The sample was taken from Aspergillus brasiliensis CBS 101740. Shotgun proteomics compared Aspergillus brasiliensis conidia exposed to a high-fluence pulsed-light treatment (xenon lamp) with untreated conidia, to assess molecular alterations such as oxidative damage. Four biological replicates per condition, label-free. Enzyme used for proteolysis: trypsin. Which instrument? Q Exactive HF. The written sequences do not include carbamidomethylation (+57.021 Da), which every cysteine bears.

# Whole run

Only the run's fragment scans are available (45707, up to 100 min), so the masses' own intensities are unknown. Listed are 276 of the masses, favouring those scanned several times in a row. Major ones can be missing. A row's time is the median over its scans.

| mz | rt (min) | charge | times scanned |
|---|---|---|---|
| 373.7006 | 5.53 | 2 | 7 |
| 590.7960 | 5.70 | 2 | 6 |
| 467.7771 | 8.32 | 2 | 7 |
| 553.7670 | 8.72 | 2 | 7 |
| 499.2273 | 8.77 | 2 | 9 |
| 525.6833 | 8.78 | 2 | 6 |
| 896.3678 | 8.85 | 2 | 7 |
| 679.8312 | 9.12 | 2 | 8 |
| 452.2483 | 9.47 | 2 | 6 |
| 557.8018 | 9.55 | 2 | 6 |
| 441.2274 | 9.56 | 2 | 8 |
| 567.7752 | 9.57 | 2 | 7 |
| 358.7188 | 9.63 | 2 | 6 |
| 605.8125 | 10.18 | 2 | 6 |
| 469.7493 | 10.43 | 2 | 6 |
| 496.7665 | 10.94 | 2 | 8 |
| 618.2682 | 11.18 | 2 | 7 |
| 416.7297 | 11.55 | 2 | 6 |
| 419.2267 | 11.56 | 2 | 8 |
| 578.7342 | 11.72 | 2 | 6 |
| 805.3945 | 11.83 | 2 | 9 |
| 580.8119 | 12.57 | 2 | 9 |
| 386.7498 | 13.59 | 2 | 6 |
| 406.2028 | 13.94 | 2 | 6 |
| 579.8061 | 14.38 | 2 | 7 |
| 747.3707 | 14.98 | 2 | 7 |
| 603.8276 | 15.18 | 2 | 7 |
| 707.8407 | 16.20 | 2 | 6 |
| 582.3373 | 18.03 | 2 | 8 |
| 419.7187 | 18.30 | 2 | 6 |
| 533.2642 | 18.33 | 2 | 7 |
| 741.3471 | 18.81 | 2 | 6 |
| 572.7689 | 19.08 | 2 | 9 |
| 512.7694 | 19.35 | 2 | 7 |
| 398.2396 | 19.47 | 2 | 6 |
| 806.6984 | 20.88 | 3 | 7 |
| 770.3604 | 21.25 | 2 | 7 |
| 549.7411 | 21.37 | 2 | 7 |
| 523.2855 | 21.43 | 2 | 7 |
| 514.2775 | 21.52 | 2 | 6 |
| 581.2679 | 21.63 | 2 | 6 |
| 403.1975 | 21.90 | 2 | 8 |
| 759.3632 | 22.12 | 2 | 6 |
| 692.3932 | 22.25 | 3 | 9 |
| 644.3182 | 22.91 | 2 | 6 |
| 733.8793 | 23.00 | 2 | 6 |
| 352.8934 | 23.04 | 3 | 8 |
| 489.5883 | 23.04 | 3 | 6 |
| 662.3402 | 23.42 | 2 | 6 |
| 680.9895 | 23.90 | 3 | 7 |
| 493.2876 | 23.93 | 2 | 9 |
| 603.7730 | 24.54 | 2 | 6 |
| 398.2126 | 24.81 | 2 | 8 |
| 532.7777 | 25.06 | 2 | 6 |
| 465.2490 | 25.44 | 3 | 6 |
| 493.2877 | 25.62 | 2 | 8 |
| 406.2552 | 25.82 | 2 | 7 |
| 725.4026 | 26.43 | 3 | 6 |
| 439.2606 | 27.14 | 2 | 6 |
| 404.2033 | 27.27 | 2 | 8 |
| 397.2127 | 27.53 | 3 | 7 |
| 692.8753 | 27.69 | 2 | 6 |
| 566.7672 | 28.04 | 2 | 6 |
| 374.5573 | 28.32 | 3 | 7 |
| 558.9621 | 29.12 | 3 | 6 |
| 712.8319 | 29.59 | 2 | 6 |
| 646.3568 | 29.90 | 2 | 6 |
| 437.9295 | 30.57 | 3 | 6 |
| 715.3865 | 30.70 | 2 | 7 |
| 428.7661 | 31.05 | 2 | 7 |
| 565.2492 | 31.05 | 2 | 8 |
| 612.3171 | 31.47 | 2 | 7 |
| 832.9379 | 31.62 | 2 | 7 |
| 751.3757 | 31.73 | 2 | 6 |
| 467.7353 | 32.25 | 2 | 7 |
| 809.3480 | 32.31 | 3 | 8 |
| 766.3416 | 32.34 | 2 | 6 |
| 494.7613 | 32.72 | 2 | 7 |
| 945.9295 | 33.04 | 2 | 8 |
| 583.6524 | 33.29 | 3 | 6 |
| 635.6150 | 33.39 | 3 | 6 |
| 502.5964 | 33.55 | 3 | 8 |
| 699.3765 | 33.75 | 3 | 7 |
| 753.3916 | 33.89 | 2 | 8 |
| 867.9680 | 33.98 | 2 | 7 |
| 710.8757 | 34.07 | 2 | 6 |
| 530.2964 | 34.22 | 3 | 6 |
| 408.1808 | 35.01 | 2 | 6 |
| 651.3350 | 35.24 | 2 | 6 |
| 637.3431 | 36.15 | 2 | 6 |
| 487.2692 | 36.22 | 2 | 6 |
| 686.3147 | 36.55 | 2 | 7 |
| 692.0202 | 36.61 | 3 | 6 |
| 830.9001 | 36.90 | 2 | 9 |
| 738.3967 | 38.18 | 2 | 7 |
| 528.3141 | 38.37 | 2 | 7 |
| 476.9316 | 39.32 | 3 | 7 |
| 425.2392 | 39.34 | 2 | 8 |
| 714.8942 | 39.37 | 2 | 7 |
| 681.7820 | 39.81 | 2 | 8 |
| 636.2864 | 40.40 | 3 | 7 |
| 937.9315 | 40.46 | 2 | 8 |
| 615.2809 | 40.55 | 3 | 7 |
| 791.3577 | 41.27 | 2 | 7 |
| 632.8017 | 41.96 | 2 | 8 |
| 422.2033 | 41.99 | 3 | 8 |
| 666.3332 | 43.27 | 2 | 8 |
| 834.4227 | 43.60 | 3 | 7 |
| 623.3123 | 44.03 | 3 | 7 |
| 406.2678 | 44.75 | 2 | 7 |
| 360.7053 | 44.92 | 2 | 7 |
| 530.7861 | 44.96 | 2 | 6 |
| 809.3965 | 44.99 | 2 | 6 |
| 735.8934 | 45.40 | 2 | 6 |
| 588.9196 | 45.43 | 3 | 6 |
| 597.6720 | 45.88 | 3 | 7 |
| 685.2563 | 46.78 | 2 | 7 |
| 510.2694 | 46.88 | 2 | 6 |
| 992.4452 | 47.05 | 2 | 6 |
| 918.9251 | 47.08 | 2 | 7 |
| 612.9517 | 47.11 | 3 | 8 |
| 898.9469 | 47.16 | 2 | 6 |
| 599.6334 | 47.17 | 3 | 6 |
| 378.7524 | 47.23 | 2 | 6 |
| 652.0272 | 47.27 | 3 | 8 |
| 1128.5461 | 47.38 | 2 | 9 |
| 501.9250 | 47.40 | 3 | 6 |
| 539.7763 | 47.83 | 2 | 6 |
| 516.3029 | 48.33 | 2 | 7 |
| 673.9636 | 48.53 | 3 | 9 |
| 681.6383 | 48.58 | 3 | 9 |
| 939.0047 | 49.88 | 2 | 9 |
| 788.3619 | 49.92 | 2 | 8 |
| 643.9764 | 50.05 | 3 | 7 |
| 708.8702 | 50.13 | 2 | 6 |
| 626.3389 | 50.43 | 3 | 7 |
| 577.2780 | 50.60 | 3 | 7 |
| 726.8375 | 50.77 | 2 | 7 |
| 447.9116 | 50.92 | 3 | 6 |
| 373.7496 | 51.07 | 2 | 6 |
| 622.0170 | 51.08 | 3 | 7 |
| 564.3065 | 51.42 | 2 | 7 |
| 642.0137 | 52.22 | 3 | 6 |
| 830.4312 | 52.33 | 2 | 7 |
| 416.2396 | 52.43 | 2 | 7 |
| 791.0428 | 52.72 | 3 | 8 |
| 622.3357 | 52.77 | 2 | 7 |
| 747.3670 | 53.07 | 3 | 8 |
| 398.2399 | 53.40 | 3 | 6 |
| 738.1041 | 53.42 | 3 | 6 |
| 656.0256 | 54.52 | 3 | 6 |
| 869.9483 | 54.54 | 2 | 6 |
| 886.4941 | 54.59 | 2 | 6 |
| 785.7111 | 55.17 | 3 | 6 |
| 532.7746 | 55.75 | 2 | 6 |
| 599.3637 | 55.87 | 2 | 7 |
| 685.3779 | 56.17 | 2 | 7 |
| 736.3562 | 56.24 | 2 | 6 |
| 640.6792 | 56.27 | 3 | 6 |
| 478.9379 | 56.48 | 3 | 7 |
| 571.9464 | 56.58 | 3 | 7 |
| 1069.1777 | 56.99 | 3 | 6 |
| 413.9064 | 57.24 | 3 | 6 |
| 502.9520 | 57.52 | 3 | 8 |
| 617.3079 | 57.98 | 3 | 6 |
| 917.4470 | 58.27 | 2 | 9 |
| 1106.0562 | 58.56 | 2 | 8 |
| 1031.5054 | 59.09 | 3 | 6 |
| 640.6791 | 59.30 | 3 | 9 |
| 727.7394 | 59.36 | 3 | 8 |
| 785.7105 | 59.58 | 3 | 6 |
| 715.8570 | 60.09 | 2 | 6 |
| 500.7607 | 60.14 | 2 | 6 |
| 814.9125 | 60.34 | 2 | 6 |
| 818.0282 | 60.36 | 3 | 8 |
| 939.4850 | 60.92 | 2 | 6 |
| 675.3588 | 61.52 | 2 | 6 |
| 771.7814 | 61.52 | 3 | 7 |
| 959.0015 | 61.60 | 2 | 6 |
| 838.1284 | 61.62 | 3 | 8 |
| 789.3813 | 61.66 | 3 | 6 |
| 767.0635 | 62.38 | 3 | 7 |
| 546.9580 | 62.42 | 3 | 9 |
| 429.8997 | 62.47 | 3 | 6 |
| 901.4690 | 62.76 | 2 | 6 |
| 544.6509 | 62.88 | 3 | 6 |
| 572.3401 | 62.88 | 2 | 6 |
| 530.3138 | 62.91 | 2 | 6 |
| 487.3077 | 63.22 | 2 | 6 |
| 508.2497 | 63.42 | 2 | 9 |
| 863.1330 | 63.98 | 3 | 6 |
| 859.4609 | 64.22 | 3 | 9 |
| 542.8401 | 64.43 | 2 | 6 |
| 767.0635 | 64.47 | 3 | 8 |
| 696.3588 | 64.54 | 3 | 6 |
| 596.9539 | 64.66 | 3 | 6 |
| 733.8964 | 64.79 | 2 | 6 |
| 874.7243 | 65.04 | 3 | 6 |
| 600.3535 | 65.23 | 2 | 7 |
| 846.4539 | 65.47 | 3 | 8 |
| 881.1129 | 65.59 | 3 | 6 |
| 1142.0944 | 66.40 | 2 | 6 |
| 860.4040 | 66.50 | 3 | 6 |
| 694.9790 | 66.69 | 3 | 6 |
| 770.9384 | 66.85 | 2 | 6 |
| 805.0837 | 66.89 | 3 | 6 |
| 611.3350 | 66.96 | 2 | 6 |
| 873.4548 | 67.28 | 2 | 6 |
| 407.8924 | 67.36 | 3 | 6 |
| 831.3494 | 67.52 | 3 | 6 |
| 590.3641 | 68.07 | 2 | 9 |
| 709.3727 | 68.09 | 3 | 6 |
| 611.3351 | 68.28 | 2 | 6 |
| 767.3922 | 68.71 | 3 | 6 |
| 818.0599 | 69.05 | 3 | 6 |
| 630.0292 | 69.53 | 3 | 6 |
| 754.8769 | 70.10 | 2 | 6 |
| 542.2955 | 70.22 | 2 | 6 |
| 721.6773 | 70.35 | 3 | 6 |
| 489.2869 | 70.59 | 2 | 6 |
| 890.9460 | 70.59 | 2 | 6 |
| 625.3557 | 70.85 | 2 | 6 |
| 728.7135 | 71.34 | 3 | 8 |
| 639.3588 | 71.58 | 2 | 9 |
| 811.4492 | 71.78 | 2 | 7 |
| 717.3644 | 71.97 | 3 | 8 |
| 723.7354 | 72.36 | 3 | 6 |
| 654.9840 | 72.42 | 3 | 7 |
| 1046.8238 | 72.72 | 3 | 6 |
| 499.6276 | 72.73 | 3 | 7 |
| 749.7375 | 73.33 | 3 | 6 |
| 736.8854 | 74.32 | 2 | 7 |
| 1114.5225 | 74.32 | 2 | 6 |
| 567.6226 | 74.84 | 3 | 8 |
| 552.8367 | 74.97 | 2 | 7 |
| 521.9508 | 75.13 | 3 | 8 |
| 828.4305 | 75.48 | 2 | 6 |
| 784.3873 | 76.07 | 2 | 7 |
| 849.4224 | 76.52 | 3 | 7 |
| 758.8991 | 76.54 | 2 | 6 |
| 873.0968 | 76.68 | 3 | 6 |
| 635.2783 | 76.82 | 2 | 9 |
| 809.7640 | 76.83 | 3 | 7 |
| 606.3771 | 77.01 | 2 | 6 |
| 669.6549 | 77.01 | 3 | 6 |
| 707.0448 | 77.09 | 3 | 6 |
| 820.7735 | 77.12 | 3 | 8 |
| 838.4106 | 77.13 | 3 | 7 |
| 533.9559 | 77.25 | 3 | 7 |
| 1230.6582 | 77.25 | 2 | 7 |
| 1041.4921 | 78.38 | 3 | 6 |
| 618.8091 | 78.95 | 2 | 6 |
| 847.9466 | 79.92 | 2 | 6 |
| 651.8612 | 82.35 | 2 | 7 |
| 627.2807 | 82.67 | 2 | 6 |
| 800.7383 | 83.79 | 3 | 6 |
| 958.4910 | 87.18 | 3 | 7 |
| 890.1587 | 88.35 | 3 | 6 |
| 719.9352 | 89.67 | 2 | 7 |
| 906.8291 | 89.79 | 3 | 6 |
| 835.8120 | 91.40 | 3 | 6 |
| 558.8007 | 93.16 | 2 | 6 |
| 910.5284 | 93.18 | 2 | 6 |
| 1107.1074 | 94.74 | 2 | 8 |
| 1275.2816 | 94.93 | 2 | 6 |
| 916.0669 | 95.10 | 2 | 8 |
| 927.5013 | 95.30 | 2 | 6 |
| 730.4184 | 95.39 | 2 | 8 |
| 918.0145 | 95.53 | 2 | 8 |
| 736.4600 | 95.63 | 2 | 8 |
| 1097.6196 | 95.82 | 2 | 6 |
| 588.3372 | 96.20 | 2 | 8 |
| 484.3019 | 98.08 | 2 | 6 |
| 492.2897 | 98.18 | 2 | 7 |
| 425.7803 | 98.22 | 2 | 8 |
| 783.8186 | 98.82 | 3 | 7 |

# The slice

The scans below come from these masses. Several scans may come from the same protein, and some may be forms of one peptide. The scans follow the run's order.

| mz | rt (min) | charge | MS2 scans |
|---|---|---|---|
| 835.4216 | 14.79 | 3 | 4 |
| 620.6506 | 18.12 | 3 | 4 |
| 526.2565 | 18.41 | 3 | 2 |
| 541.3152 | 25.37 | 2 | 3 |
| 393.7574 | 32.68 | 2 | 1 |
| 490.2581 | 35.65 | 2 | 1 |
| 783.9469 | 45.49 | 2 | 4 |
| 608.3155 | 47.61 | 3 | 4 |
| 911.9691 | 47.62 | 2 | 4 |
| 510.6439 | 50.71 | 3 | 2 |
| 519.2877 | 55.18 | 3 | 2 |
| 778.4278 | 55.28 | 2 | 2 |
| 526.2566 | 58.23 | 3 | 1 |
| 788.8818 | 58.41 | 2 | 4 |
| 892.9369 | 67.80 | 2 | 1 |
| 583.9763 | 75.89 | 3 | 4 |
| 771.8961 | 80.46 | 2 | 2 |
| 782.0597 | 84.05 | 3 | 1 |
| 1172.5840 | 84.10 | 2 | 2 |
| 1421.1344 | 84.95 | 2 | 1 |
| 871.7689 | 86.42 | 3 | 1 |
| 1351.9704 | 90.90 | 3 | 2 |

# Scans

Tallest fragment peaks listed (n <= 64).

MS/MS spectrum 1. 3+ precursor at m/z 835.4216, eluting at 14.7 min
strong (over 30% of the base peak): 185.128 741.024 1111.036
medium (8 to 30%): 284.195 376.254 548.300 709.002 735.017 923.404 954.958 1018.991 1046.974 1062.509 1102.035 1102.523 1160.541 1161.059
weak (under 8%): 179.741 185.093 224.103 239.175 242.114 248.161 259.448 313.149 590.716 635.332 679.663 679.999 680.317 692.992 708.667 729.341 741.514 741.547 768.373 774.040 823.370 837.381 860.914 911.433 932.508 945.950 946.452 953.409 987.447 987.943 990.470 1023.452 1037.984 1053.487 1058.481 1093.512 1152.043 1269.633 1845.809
Best candidate: AIVPSGASTGQHEAHELRDGDKTK
Certainty: very high, 99%
Peak labels: 185.093 -> PS internal, 185.128 -> b(2), 224.103 -> PSG-H2O internal, 242.114 -> PSG internal, 248.161 -> y(2), 284.195 -> b(3), 313.149 -> PSGA internal, 376.254 -> y(3), 548.300 -> y(5), 635.332 -> y(11)²⁺, 741.024 -> y(21)³⁺, 768.373 -> y(13)²⁺, 774.040 -> y(22)³⁺, 860.914 -> y(15)²⁺, 911.433 -> y(16)²⁺, 932.508 -> y(8), 945.950 -> y(17)-H2O²⁺, 946.452 -> y(17)-NH3²⁺, 954.958 -> y(17)²⁺, 990.470 -> y(18)²⁺, 1018.991 -> y(19)²⁺, 1053.487 -> y(20)-H2O²⁺, 1062.509 -> y(20)²⁺, 1102.035 -> y(21)-H2O²⁺, 1102.523 -> y(21)-NH3²⁺, 1111.036 -> y(21)²⁺, 1152.043 -> y(22)-NH3²⁺, 1269.633 -> y(11)

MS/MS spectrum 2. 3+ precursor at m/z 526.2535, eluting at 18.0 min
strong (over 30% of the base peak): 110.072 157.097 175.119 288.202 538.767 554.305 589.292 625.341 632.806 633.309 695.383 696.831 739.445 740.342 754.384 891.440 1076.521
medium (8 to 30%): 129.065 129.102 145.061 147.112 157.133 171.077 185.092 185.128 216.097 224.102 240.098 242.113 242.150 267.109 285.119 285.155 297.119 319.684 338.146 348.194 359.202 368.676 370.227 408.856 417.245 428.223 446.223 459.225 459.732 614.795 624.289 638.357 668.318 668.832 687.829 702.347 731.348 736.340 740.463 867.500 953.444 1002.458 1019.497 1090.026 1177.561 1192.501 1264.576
Best candidate: PSGASTGQHEAHELR
Certainty: very high, 99%
Peak labels: 110.072 -> immonium H, 129.065 -> GA internal, 145.061 -> SG internal, 157.097 -> a(2), 175.119 -> y(1), 185.092 -> b(2), 216.097 -> SGA internal, 224.102 -> b(3)-H2O, 242.113 -> b(3), 267.109 -> HE internal, 288.202 -> y(2), 338.146 -> HEA internal, 417.245 -> y(3), 446.223 -> y(7)²⁺, 538.767 -> y(9)²⁺, 554.305 -> y(4), 589.292 -> y(10)²⁺, 624.289 -> y(11)-NH3²⁺, 625.341 -> y(5), 632.806 -> y(11)²⁺, 633.309 -> y(11)²⁺ M+1, 668.318 -> y(12)²⁺, 687.829 -> y(13)-H2O²⁺, 696.831 -> y(13)²⁺, 731.348 -> y(14)-H2O²⁺, 740.342 -> y(14)²⁺, 754.384 -> y(6), 891.440 -> y(7), 1002.458 -> y(8)-NH3, 1019.497 -> y(8), 1076.521 -> y(9), 1177.561 -> y(10)

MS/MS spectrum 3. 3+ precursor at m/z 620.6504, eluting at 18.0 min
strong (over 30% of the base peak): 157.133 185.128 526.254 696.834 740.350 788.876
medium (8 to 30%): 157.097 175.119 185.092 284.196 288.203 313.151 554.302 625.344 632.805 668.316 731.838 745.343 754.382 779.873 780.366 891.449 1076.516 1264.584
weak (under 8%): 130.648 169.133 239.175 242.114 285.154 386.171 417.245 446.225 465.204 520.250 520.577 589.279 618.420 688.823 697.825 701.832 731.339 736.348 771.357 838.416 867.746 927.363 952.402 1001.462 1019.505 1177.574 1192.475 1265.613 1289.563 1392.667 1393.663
Compared with scan 2, this peptide measures about 283.19 Da heavier. The peaks in common include that scan's y(8), y(9), y(10), y(10)²⁺, y(11)²⁺, y(12)²⁺, y(13)²⁺ and y(14)²⁺.
Best candidate: AIVPSGASTGQHEAHELR
Certainty: very high, 99%
Peak labels: 157.097 -> PS-CO internal, 157.133 -> a(2), 175.119 -> y(1), 185.092 -> PS internal, 185.128 -> b(2), 242.114 -> PSG internal, 284.196 -> b(3), 288.203 -> y(2), 313.151 -> PSGA internal, 417.245 -> y(3), 446.225 -> y(7)²⁺, 526.254 -> y(15)³⁺, 554.302 -> y(4), 589.279 -> y(10)²⁺, 625.344 -> y(5), 632.805 -> y(11)²⁺, 668.316 -> y(12)²⁺, 696.834 -> y(13)²⁺, 731.339 -> y(14)-H2O²⁺, 731.838 -> y(14)-NH3²⁺, 740.350 -> y(14)²⁺, 754.382 -> y(6), 779.873 -> y(15)-H2O²⁺, 780.366 -> y(15)-NH3²⁺, 788.876 -> y(15)²⁺, 838.416 -> y(16)²⁺, 891.449 -> y(7), 1019.505 -> y(8), 1076.516 -> y(9), 1177.574 -> y(10), 1264.584 -> y(11), 1392.667 -> y(13), 1393.663 -> y(13) M+1

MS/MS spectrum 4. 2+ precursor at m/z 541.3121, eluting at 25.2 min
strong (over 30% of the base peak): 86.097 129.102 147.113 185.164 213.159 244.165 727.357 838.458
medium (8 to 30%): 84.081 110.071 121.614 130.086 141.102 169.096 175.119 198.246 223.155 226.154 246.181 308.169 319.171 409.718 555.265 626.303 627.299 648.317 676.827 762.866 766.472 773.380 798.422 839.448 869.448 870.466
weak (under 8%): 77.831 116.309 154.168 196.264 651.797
Best candidate: VIAPWRDPK
Certainty: very high, 98%
Peak labels: 84.081 -> immonium K-NH3, 86.097 -> immonium L/I, 129.102 -> y(1)-H2O, 130.086 -> y(1)-NH3, 141.102 -> AP-CO internal, 147.113 -> y(1), 169.096 -> AP internal, 185.164 -> a(2), 213.159 -> b(2), 226.154 -> y(2)-H2O, 244.165 -> y(2), 555.265 -> PWRD internal, 798.422 -> y(6), 838.458 -> b(7)

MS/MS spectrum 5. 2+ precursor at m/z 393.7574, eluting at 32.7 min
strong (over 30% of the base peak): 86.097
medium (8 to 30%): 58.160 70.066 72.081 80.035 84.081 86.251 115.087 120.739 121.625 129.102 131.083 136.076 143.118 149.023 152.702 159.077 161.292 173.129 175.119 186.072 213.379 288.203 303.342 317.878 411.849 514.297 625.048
Best candidate: no confident match

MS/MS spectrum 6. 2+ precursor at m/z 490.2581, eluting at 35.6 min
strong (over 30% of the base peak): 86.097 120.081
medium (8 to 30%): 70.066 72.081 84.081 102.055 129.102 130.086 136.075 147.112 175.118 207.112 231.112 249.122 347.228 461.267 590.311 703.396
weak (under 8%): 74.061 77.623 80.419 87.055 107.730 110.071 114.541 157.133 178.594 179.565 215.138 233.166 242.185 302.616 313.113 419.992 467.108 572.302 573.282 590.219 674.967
Best candidate: EFIENSLK
Certainty: very high, 99%
Peak labels: 84.081 -> immonium K-NH3, 86.097 -> immonium L/I, 87.055 -> immonium N, 102.055 -> a(1), 120.081 -> immonium F, 129.102 -> y(1)-H2O, 130.086 -> y(1)-NH3, 147.112 -> y(1), 242.185 -> y(2)-H2O, 249.122 -> a(2), 347.228 -> y(3), 461.267 -> y(4), 572.302 -> y(5)-H2O, 573.282 -> y(5)-NH3, 590.311 -> y(5), 703.396 -> y(6)

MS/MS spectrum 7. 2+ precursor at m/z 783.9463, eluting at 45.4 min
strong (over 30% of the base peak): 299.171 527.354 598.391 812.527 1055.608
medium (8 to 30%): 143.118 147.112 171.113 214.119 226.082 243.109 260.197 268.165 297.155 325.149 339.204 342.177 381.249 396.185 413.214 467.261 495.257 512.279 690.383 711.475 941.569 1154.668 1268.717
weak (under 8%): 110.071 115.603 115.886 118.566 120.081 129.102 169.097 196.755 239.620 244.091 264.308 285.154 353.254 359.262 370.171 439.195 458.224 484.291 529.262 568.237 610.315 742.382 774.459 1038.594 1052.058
Best candidate: AVQNVNETIAPAVIK
Certainty: very high, 99%
Peak labels: 129.102 -> y(1)-H2O, 143.118 -> a(2), 147.112 -> y(1), 169.097 -> AP internal, 171.113 -> b(2), 214.119 -> NV internal, 226.082 -> NE-H2O internal, 243.109 -> QN internal, 244.091 -> NE internal, 260.197 -> y(2), 268.165 -> PAV internal, 299.171 -> b(3), 339.204 -> APAV internal, 342.177 -> VQN internal, 359.262 -> y(3), 381.249 -> PAVI internal, 396.185 -> b(4)-NH3, 413.214 -> b(4), 458.224 -> NETI internal, 495.257 -> b(5)-NH3, 512.279 -> b(5), 527.354 -> y(5), 598.391 -> y(6), 690.383 -> y(13)-NH3²⁺, 711.475 -> y(7), 812.527 -> y(8), 941.569 -> y(9), 1055.608 -> y(10), 1154.668 -> y(11), 1268.717 -> y(12)

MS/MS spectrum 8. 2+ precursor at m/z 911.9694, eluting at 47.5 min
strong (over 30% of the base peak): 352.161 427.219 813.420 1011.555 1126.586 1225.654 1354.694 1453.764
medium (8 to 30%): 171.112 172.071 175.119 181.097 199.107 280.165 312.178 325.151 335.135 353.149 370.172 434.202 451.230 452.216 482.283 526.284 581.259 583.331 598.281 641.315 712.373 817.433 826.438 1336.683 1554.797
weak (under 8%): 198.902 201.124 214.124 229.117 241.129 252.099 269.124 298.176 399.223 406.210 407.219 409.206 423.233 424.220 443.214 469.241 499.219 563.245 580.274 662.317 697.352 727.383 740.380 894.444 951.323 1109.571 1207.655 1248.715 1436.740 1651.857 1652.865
Best candidate: GNPTVEVDVVTETGLHR
Certainty: very high, 99%
Peak labels: 171.112 -> GL internal, 172.071 -> b(2), 175.119 -> y(1), 181.097 -> PT-H2O internal, 199.107 -> PT internal, 201.124 -> TV internal, 229.117 -> VE internal, 241.129 -> a(3), 252.099 -> b(3)-NH3, 269.124 -> b(3), 280.165 -> PTV-H2O internal, 298.176 -> PTV internal, 312.178 -> y(2), 352.161 -> b(4)-H2O, 353.149 -> b(4)-NH3, 370.172 -> b(4), 427.219 -> PTVE internal, 443.214 -> VEVD internal, 451.230 -> b(5)-H2O, 452.216 -> b(5)-NH3, 469.241 -> b(5), 482.283 -> y(4), 526.284 -> PTVEV internal, 580.274 -> b(6)-H2O, 581.259 -> b(6)-NH3, 583.331 -> y(5), 598.281 -> b(6), 641.315 -> PTVEVD internal, 697.352 -> b(7), 712.373 -> y(6), 727.383 -> y(13)²⁺, 813.420 -> y(7), 817.433 -> y(15)-H2O²⁺, 826.438 -> y(15)²⁺, 1011.555 -> y(9), 1126.586 -> y(10), 1225.654 -> y(11), 1336.683 -> y(12)-H2O, 1354.694 -> y(12), 1436.740 -> y(13)-NH3, 1453.764 -> y(13), 1651.857 -> y(15), 1652.865 -> y(15) M+1

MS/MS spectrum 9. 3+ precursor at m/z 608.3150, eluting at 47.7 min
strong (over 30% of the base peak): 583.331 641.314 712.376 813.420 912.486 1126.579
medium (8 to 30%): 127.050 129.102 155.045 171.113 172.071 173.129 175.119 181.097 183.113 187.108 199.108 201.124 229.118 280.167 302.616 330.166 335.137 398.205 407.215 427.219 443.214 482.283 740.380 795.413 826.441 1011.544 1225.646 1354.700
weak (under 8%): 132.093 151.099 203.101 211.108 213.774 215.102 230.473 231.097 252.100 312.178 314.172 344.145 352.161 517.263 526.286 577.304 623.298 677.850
Same neutral mass as scan 8, at another charge and at about the same time. Shared peaks include scan 8's y(5), y(6), y(7), y(9), y(10), y(11), y(12) and y(15)²⁺.
Best candidate: GNPTVEVDVVTETGLHR
Certainty: very high, 99%
Peak labels: 155.045 -> b(2)-NH3, 171.113 -> GL internal, 172.071 -> b(2), 173.129 -> TV-CO internal, 175.119 -> y(1), 181.097 -> PT-H2O internal, 183.113 -> TV-H2O internal, 187.108 -> VD-CO internal, 199.108 -> PT internal, 201.124 -> TV internal, 203.101 -> TE-CO internal, 211.108 -> VE-H2O internal, 215.102 -> VD internal, 229.118 -> VE internal, 231.097 -> TE internal, 252.100 -> b(3)-NH3, 312.178 -> y(2), 314.172 -> VDV internal, 330.166 -> TVE internal, 344.145 -> EVD internal, 352.161 -> b(4)-H2O, 398.205 -> y(7)-H2O²⁺, 407.215 -> y(7)²⁺, 427.219 -> PTVE internal, 443.214 -> VEVD internal, 482.283 -> y(4), 526.286 -> PTVEV internal, 583.331 -> y(5), 641.314 -> PTVEVD internal, 677.850 -> y(12)²⁺, 712.376 -> y(6), 795.413 -> y(7)-H2O, 813.420 -> y(7), 826.441 -> y(15)²⁺, 912.486 -> y(8), 1011.544 -> y(9), 1126.579 -> y(10), 1225.646 -> y(11), 1354.700 -> y(12)

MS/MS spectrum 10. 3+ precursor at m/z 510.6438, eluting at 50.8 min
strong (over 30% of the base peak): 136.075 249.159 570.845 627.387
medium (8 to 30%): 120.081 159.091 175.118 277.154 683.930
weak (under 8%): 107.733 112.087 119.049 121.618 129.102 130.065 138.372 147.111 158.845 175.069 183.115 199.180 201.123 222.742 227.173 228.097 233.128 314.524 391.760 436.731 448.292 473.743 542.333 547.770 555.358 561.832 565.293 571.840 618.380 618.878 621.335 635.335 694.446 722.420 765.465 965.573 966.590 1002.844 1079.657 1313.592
Best candidate: YLLGTSLARPVIAR
Certainty: very high, 99%
Peak labels: 112.087 -> immonium R-NH3, 136.075 -> immonium Y, 175.118 -> y(1), 199.180 -> LL-CO internal, 201.123 -> SL internal, 227.173 -> LL internal, 249.159 -> a(2), 277.154 -> b(2), 448.292 -> y(8)²⁺, 542.333 -> y(10)²⁺, 555.358 -> y(5), 561.832 -> y(11)-H2O²⁺, 570.845 -> y(11)²⁺, 618.380 -> y(12)-H2O²⁺, 618.878 -> y(12)-NH3²⁺, 627.387 -> y(12)²⁺, 635.335 -> b(6), 683.930 -> y(13)²⁺, 765.465 -> y(7)-NH3

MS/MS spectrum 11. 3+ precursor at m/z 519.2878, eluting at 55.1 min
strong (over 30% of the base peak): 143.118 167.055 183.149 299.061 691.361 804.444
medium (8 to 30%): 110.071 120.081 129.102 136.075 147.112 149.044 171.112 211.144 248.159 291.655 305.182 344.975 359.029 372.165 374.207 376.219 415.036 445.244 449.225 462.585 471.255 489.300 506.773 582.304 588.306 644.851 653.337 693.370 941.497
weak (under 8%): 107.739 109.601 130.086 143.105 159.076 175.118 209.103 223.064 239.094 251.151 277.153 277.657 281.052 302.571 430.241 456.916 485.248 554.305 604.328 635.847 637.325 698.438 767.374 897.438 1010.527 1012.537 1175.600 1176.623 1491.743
Best candidate: GIPLYAHISDLAGTK
Certainty: very high, 99%
Peak labels: 110.071 -> immonium H, 129.102 -> y(1)-H2O, 130.086 -> y(1)-NH3, 136.075 -> immonium Y, 143.118 -> a(2), 147.112 -> y(1), 159.076 -> GT internal, 171.112 -> b(2), 183.149 -> IP-CO internal, 209.103 -> AH internal, 211.144 -> IP internal, 248.159 -> y(2), 251.151 -> HI internal, 277.153 -> LY internal, 305.182 -> y(3), 372.165 -> YAH internal, 374.207 -> PLY internal, 376.219 -> y(4), 445.244 -> PLYA internal, 462.585 -> y(13)³⁺, 471.255 -> y(9)²⁺, 485.248 -> LYAH internal, 489.300 -> y(5), 506.773 -> y(10)²⁺, 582.304 -> PLYAH internal, 588.306 -> y(11)²⁺, 604.328 -> y(6), 635.847 -> y(12)-H2O²⁺, 644.851 -> y(12)²⁺, 691.361 -> y(7), 693.370 -> y(13)²⁺, 804.444 -> y(8), 941.497 -> y(9), 1012.537 -> y(10), 1175.600 -> y(11)

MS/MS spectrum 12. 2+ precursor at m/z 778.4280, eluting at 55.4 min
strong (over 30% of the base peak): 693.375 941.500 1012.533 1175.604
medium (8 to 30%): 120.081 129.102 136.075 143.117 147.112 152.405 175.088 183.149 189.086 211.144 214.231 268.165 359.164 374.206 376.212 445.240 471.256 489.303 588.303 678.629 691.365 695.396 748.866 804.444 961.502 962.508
The same neutral mass as scan 11, in a different charge state and at about the same time. Shared peaks include that scan's y(7), y(8), y(9), y(9)²⁺, y(10), y(11), y(11)²⁺ and y(13)²⁺.
Best candidate: GIPLYAHISDLAGTK
Certainty: very high, 99%
Peak labels: 129.102 -> y(1)-H2O, 136.075 -> immonium Y, 143.117 -> a(2), 147.112 -> y(1), 183.149 -> IP-CO internal, 211.144 -> IP internal, 268.165 -> b(3), 374.206 -> PLY internal, 376.212 -> y(4), 471.256 -> y(9)²⁺, 489.303 -> y(5), 588.303 -> y(11)²⁺, 691.365 -> y(7), 693.375 -> y(13)²⁺, 804.444 -> y(8), 941.500 -> y(9), 1012.533 -> y(10), 1175.604 -> y(11)

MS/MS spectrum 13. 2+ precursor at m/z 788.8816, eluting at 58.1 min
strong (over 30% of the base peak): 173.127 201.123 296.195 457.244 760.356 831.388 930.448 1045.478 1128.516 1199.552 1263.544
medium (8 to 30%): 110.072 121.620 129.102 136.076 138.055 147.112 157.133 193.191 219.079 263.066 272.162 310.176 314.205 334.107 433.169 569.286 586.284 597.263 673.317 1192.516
Best candidate: ISIAM(ox)DVASSEFYK
Certainty: very high, 99%
Peak labels: 129.102 -> y(1)-H2O, 136.076 -> immonium Y, 147.112 -> y(1), 173.127 -> a(2), 201.123 -> b(2), 219.079 -> AM(ox) internal, 263.066 -> M(ox)D internal, 296.195 -> b(3)-H2O, 310.176 -> y(2), 314.205 -> b(3), 334.107 -> AM(ox)D internal, 457.244 -> y(3), 586.284 -> y(4), 673.317 -> y(5), 760.356 -> y(6), 831.388 -> y(7), 930.448 -> y(8), 1045.478 -> y(9), 1128.516 -> y(10)-CH4SO, 1192.516 -> y(10), 1199.552 -> y(11)-CH4SO, 1263.544 -> y(11)

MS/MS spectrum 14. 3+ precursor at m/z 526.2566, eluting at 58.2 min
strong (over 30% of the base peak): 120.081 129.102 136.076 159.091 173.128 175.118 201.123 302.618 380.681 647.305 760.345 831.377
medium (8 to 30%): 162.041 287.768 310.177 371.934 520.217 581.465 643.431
The same neutral mass as scan 13, in a different charge state and at about the same time. Shared peaks include scan 13's b(2), y(2), y(6) and y(7).
Best candidate: ISIAM(ox)DVASSEFYK
Certainty: high, 90%
Peak labels: 120.081 -> immonium F, 129.102 -> y(1)-H2O, 136.076 -> immonium Y, 173.128 -> a(2), 201.123 -> b(2), 310.177 -> y(2), 380.681 -> y(6)²⁺, 647.305 -> b(6), 760.345 -> y(6), 831.377 -> y(7)

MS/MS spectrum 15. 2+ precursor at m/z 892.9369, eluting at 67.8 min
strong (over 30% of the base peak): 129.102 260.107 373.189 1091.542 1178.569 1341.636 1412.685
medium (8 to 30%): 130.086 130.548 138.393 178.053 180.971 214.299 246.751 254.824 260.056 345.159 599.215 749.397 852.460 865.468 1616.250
Best candidate: VCLAYSGGLDTSCILR
Certainty: high, 90%
Peak labels: 260.107 -> b(2), 345.159 -> CLA internal, 373.189 -> b(3), 749.397 -> y(6), 1091.542 -> y(10), 1178.569 -> y(11), 1341.636 -> y(12), 1412.685 -> y(13)

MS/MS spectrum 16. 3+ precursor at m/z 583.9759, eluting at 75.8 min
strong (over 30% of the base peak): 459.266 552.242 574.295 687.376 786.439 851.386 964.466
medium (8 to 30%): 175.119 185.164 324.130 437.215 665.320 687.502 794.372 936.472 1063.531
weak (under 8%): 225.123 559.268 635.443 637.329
Best candidate: DAHLDLEGLVLDGQVR
Certainty: very high, 99%
Peak labels: 175.119 -> y(1), 324.130 -> b(3), 437.215 -> b(4), 459.266 -> y(4), 552.242 -> b(5), 574.295 -> y(5), 637.329 -> b(12)-H2O²⁺, 665.320 -> b(6), 687.376 -> y(6), 786.439 -> y(7), 794.372 -> b(7), 851.386 -> b(8), 936.472 -> a(9), 964.466 -> b(9), 1063.531 -> b(10)

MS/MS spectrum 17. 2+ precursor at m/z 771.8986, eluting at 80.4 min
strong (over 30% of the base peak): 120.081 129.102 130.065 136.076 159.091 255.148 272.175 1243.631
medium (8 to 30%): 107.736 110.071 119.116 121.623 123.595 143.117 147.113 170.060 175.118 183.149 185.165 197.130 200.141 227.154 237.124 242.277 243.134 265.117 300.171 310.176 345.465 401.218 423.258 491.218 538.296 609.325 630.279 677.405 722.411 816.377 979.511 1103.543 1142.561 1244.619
Best candidate: WLTYEQLADLYK
Certainty: very high, 99%
Peak labels: 129.102 -> y(1)-H2O, 136.076 -> immonium Y, 147.113 -> y(1), 159.091 -> immonium W, 237.124 -> TY-CO internal, 265.117 -> TY internal, 272.175 -> a(2), 300.171 -> b(2), 310.176 -> y(2), 401.218 -> b(3), 423.258 -> y(3), 609.325 -> y(5), 722.411 -> y(6), 979.511 -> y(8), 1243.631 -> y(10)

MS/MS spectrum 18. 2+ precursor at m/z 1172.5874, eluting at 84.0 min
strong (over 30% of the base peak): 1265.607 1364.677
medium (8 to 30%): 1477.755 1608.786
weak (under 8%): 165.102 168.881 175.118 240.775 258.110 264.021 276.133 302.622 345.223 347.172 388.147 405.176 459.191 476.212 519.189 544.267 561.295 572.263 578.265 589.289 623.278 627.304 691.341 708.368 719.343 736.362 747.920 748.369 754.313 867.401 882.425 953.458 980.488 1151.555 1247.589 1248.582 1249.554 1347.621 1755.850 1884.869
Best candidate: LAFQEFMIVPNTASSFSEGLR
Certainty: very high, 99%
Peak labels: 175.118 -> y(1), 276.133 -> FQ internal, 345.223 -> y(3), 347.172 -> AFQ internal, 405.176 -> FQE internal, 476.212 -> AFQE internal, 544.267 -> y(5)-NH3, 561.295 -> y(5), 572.263 -> b(5)-NH3, 589.289 -> b(5), 691.341 -> y(6)-NH3, 708.368 -> y(6), 719.343 -> b(6)-NH3, 736.362 -> b(6), 867.401 -> b(7), 882.425 -> y(8), 953.458 -> y(9), 980.488 -> b(8), 1247.589 -> y(12)-H2O, 1248.582 -> y(12)-NH3, 1265.607 -> y(12), 1347.621 -> y(13)-NH3, 1364.677 -> y(13), 1477.755 -> y(14), 1608.786 -> y(15), 1755.850 -> y(16)

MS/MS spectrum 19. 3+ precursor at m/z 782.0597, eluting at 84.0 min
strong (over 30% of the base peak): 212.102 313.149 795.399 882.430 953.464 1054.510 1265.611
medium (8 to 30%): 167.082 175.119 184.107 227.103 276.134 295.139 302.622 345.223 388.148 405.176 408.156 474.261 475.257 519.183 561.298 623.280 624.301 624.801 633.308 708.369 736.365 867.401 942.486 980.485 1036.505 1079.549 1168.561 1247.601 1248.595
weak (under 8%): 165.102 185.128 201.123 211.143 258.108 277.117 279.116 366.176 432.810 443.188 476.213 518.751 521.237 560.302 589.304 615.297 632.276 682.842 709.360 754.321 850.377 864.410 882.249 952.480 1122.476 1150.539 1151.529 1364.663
Same neutral mass as scan 18, in a different charge state and at about the same time. Recurring here: that scan's y(1), y(3), y(5), y(6), y(8), y(9), y(12) and y(13).
Best candidate: LAFQEFMIVPNTASSFSEGLR
Certainty: very high, 99%
Peak labels: 175.119 -> y(1), 184.107 -> PN-CO internal, 185.128 -> b(2), 212.102 -> PN internal, 258.108 -> QE internal, 276.134 -> FQ internal, 277.117 -> EF internal, 279.116 -> FM internal, 295.139 -> PNT-H2O internal, 313.149 -> PNT internal, 345.223 -> y(3), 405.176 -> FQE internal, 408.156 -> EFM internal, 474.261 -> y(4), 476.213 -> AFQE internal, 518.751 -> y(10)-H2O²⁺, 561.298 -> y(5), 589.304 -> b(5), 624.301 -> y(12)-H2O²⁺, 624.801 -> y(12)-NH3²⁺, 633.308 -> y(12)²⁺, 682.842 -> y(13)²⁺, 708.369 -> y(6), 736.365 -> b(6), 795.399 -> y(7), 850.377 -> b(7)-NH3, 864.410 -> y(8)-H2O, 867.401 -> b(7), 882.430 -> y(8), 953.464 -> y(9), 980.485 -> b(8), 1036.505 -> y(10)-H2O, 1054.510 -> y(10), 1079.549 -> b(9), 1150.539 -> y(11)-H2O, 1151.529 -> y(11)-NH3, 1168.561 -> y(11), 1247.601 -> y(12)-H2O, 1248.595 -> y(12)-NH3, 1265.611 -> y(12), 1364.663 -> y(13)

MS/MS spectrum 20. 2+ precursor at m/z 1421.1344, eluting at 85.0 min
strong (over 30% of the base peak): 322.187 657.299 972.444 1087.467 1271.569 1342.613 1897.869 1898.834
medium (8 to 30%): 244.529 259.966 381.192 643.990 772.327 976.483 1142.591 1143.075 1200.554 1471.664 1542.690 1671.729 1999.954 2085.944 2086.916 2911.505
Best candidate: none found

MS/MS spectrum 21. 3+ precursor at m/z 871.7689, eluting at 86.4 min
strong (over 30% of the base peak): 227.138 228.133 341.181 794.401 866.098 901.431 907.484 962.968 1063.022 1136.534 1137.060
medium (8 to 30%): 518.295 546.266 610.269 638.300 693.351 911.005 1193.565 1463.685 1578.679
Best candidate: no confident match

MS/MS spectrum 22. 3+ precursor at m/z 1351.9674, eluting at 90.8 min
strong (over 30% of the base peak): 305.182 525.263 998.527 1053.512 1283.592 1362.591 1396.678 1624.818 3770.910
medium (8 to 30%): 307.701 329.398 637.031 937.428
Best candidate: YGQSAGNVGDEGGVAPDIQTAEEALDLITESIEQAGYTGK
Certainty: low, 60%
Peak labels: 305.182 -> y(3), 525.263 -> y(5), 1053.512 -> y(10), 1283.592 -> y(12), 1362.591 -> b(15), 1396.678 -> y(13), 1624.818 -> y(15)

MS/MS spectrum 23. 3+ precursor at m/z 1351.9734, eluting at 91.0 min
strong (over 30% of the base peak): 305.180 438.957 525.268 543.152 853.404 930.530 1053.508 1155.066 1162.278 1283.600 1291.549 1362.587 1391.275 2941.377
Best candidate: YGQSAGNVGDEGGVAPDIQTAEEALDLITESIEQAGYTGK
Certainty: low, 60%
Peak labels: 305.180 -> y(3), 525.268 -> y(5), 853.404 -> y(8), 1053.508 -> y(10), 1283.600 -> y(12), 1291.549 -> b(14), 1362.587 -> b(15)

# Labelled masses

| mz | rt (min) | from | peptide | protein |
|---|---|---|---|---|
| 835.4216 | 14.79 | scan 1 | AIVPSGASTGQHEAHELRDGDKTK | Enolase (A0A1L9UGE4) |
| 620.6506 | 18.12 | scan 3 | AIVPSGASTGQHEAHELR | Enolase (A0A1L9UGE4) |
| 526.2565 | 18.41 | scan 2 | PSGASTGQHEAHELR | Enolase (A0A1L9UGE4) |
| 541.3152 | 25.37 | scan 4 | VIAPWRDPK | Argininosuccinate synthase (A0A1L9UBH9) |
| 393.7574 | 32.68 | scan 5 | unknown | - |
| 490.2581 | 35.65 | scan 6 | EFIENSLK | Argininosuccinate synthase (A0A1L9UBH9) |
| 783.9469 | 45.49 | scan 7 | AVQNVNETIAPAVIK | Enolase (A0A1L9UGE4) |
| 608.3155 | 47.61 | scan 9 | GNPTVEVDVVTETGLHR | Enolase (A0A1L9UGE4) |
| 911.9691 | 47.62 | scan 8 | GNPTVEVDVVTETGLHR | Enolase (A0A1L9UGE4) |
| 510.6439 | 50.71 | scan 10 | YLLGTSLARPVIAR | Argininosuccinate synthase (A0A1L9UBH9) |
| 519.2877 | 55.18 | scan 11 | GIPLYAHISDLAGTK | Enolase (A0A1L9UGE4) |
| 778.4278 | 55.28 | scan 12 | GIPLYAHISDLAGTK | Enolase (A0A1L9UGE4) |
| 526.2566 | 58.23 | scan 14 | ISIAM(ox)DVASSEFYK | Enolase (A0A1L9UGE4) |
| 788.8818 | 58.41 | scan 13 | ISIAM(ox)DVASSEFYK | Enolase (A0A1L9UGE4) |
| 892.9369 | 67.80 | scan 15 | VCLAYSGGLDTSCILR | Argininosuccinate synthase (A0A1L9UBH9) |
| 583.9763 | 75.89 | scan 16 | DAHLDLEGLVLDGQVR | Argininosuccinate synthase (A0A1L9UBH9) |
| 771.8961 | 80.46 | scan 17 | WLTYEQLADLYK | Enolase (A0A1L9UGE4) |
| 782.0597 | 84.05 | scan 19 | LAFQEFMIVPNTASSFSEGLR | Enolase (A0A1L9UGE4) |
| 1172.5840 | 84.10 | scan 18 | LAFQEFMIVPNTASSFSEGLR | Enolase (A0A1L9UGE4) |
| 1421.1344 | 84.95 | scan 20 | unknown | - |
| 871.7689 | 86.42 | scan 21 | unknown | - |
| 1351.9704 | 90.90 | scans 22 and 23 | YGQSAGNVGDEGGVAPDIQTAEEALDLITESIEQAGYTGK (uncertain) | Enolase (A0A1L9UGE4), if the peptide is right |

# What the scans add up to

- Scans 1, 2, 3, 7, 8, 9, 11, 12, 13, 14, 17, 18 and 19: 9 peptides of Enolase (ASPBRDRAFT_129036, A0A1L9UGE4). These scans cover residues 16-56, 65-79, 127-141, 164-184, 241-254 and 274-285 of its 438 residues. Scans 22 and 23 may belong here too.
- Scans 4, 6, 10, 15 and 16: 5 peptides of Argininosuccinate synthase (ASPBRDRAFT_46323, A0A1L9UBH9). These scans cover residues 8-23, 88-101, 142-150, 291-306 and 332-339 of its 417 residues.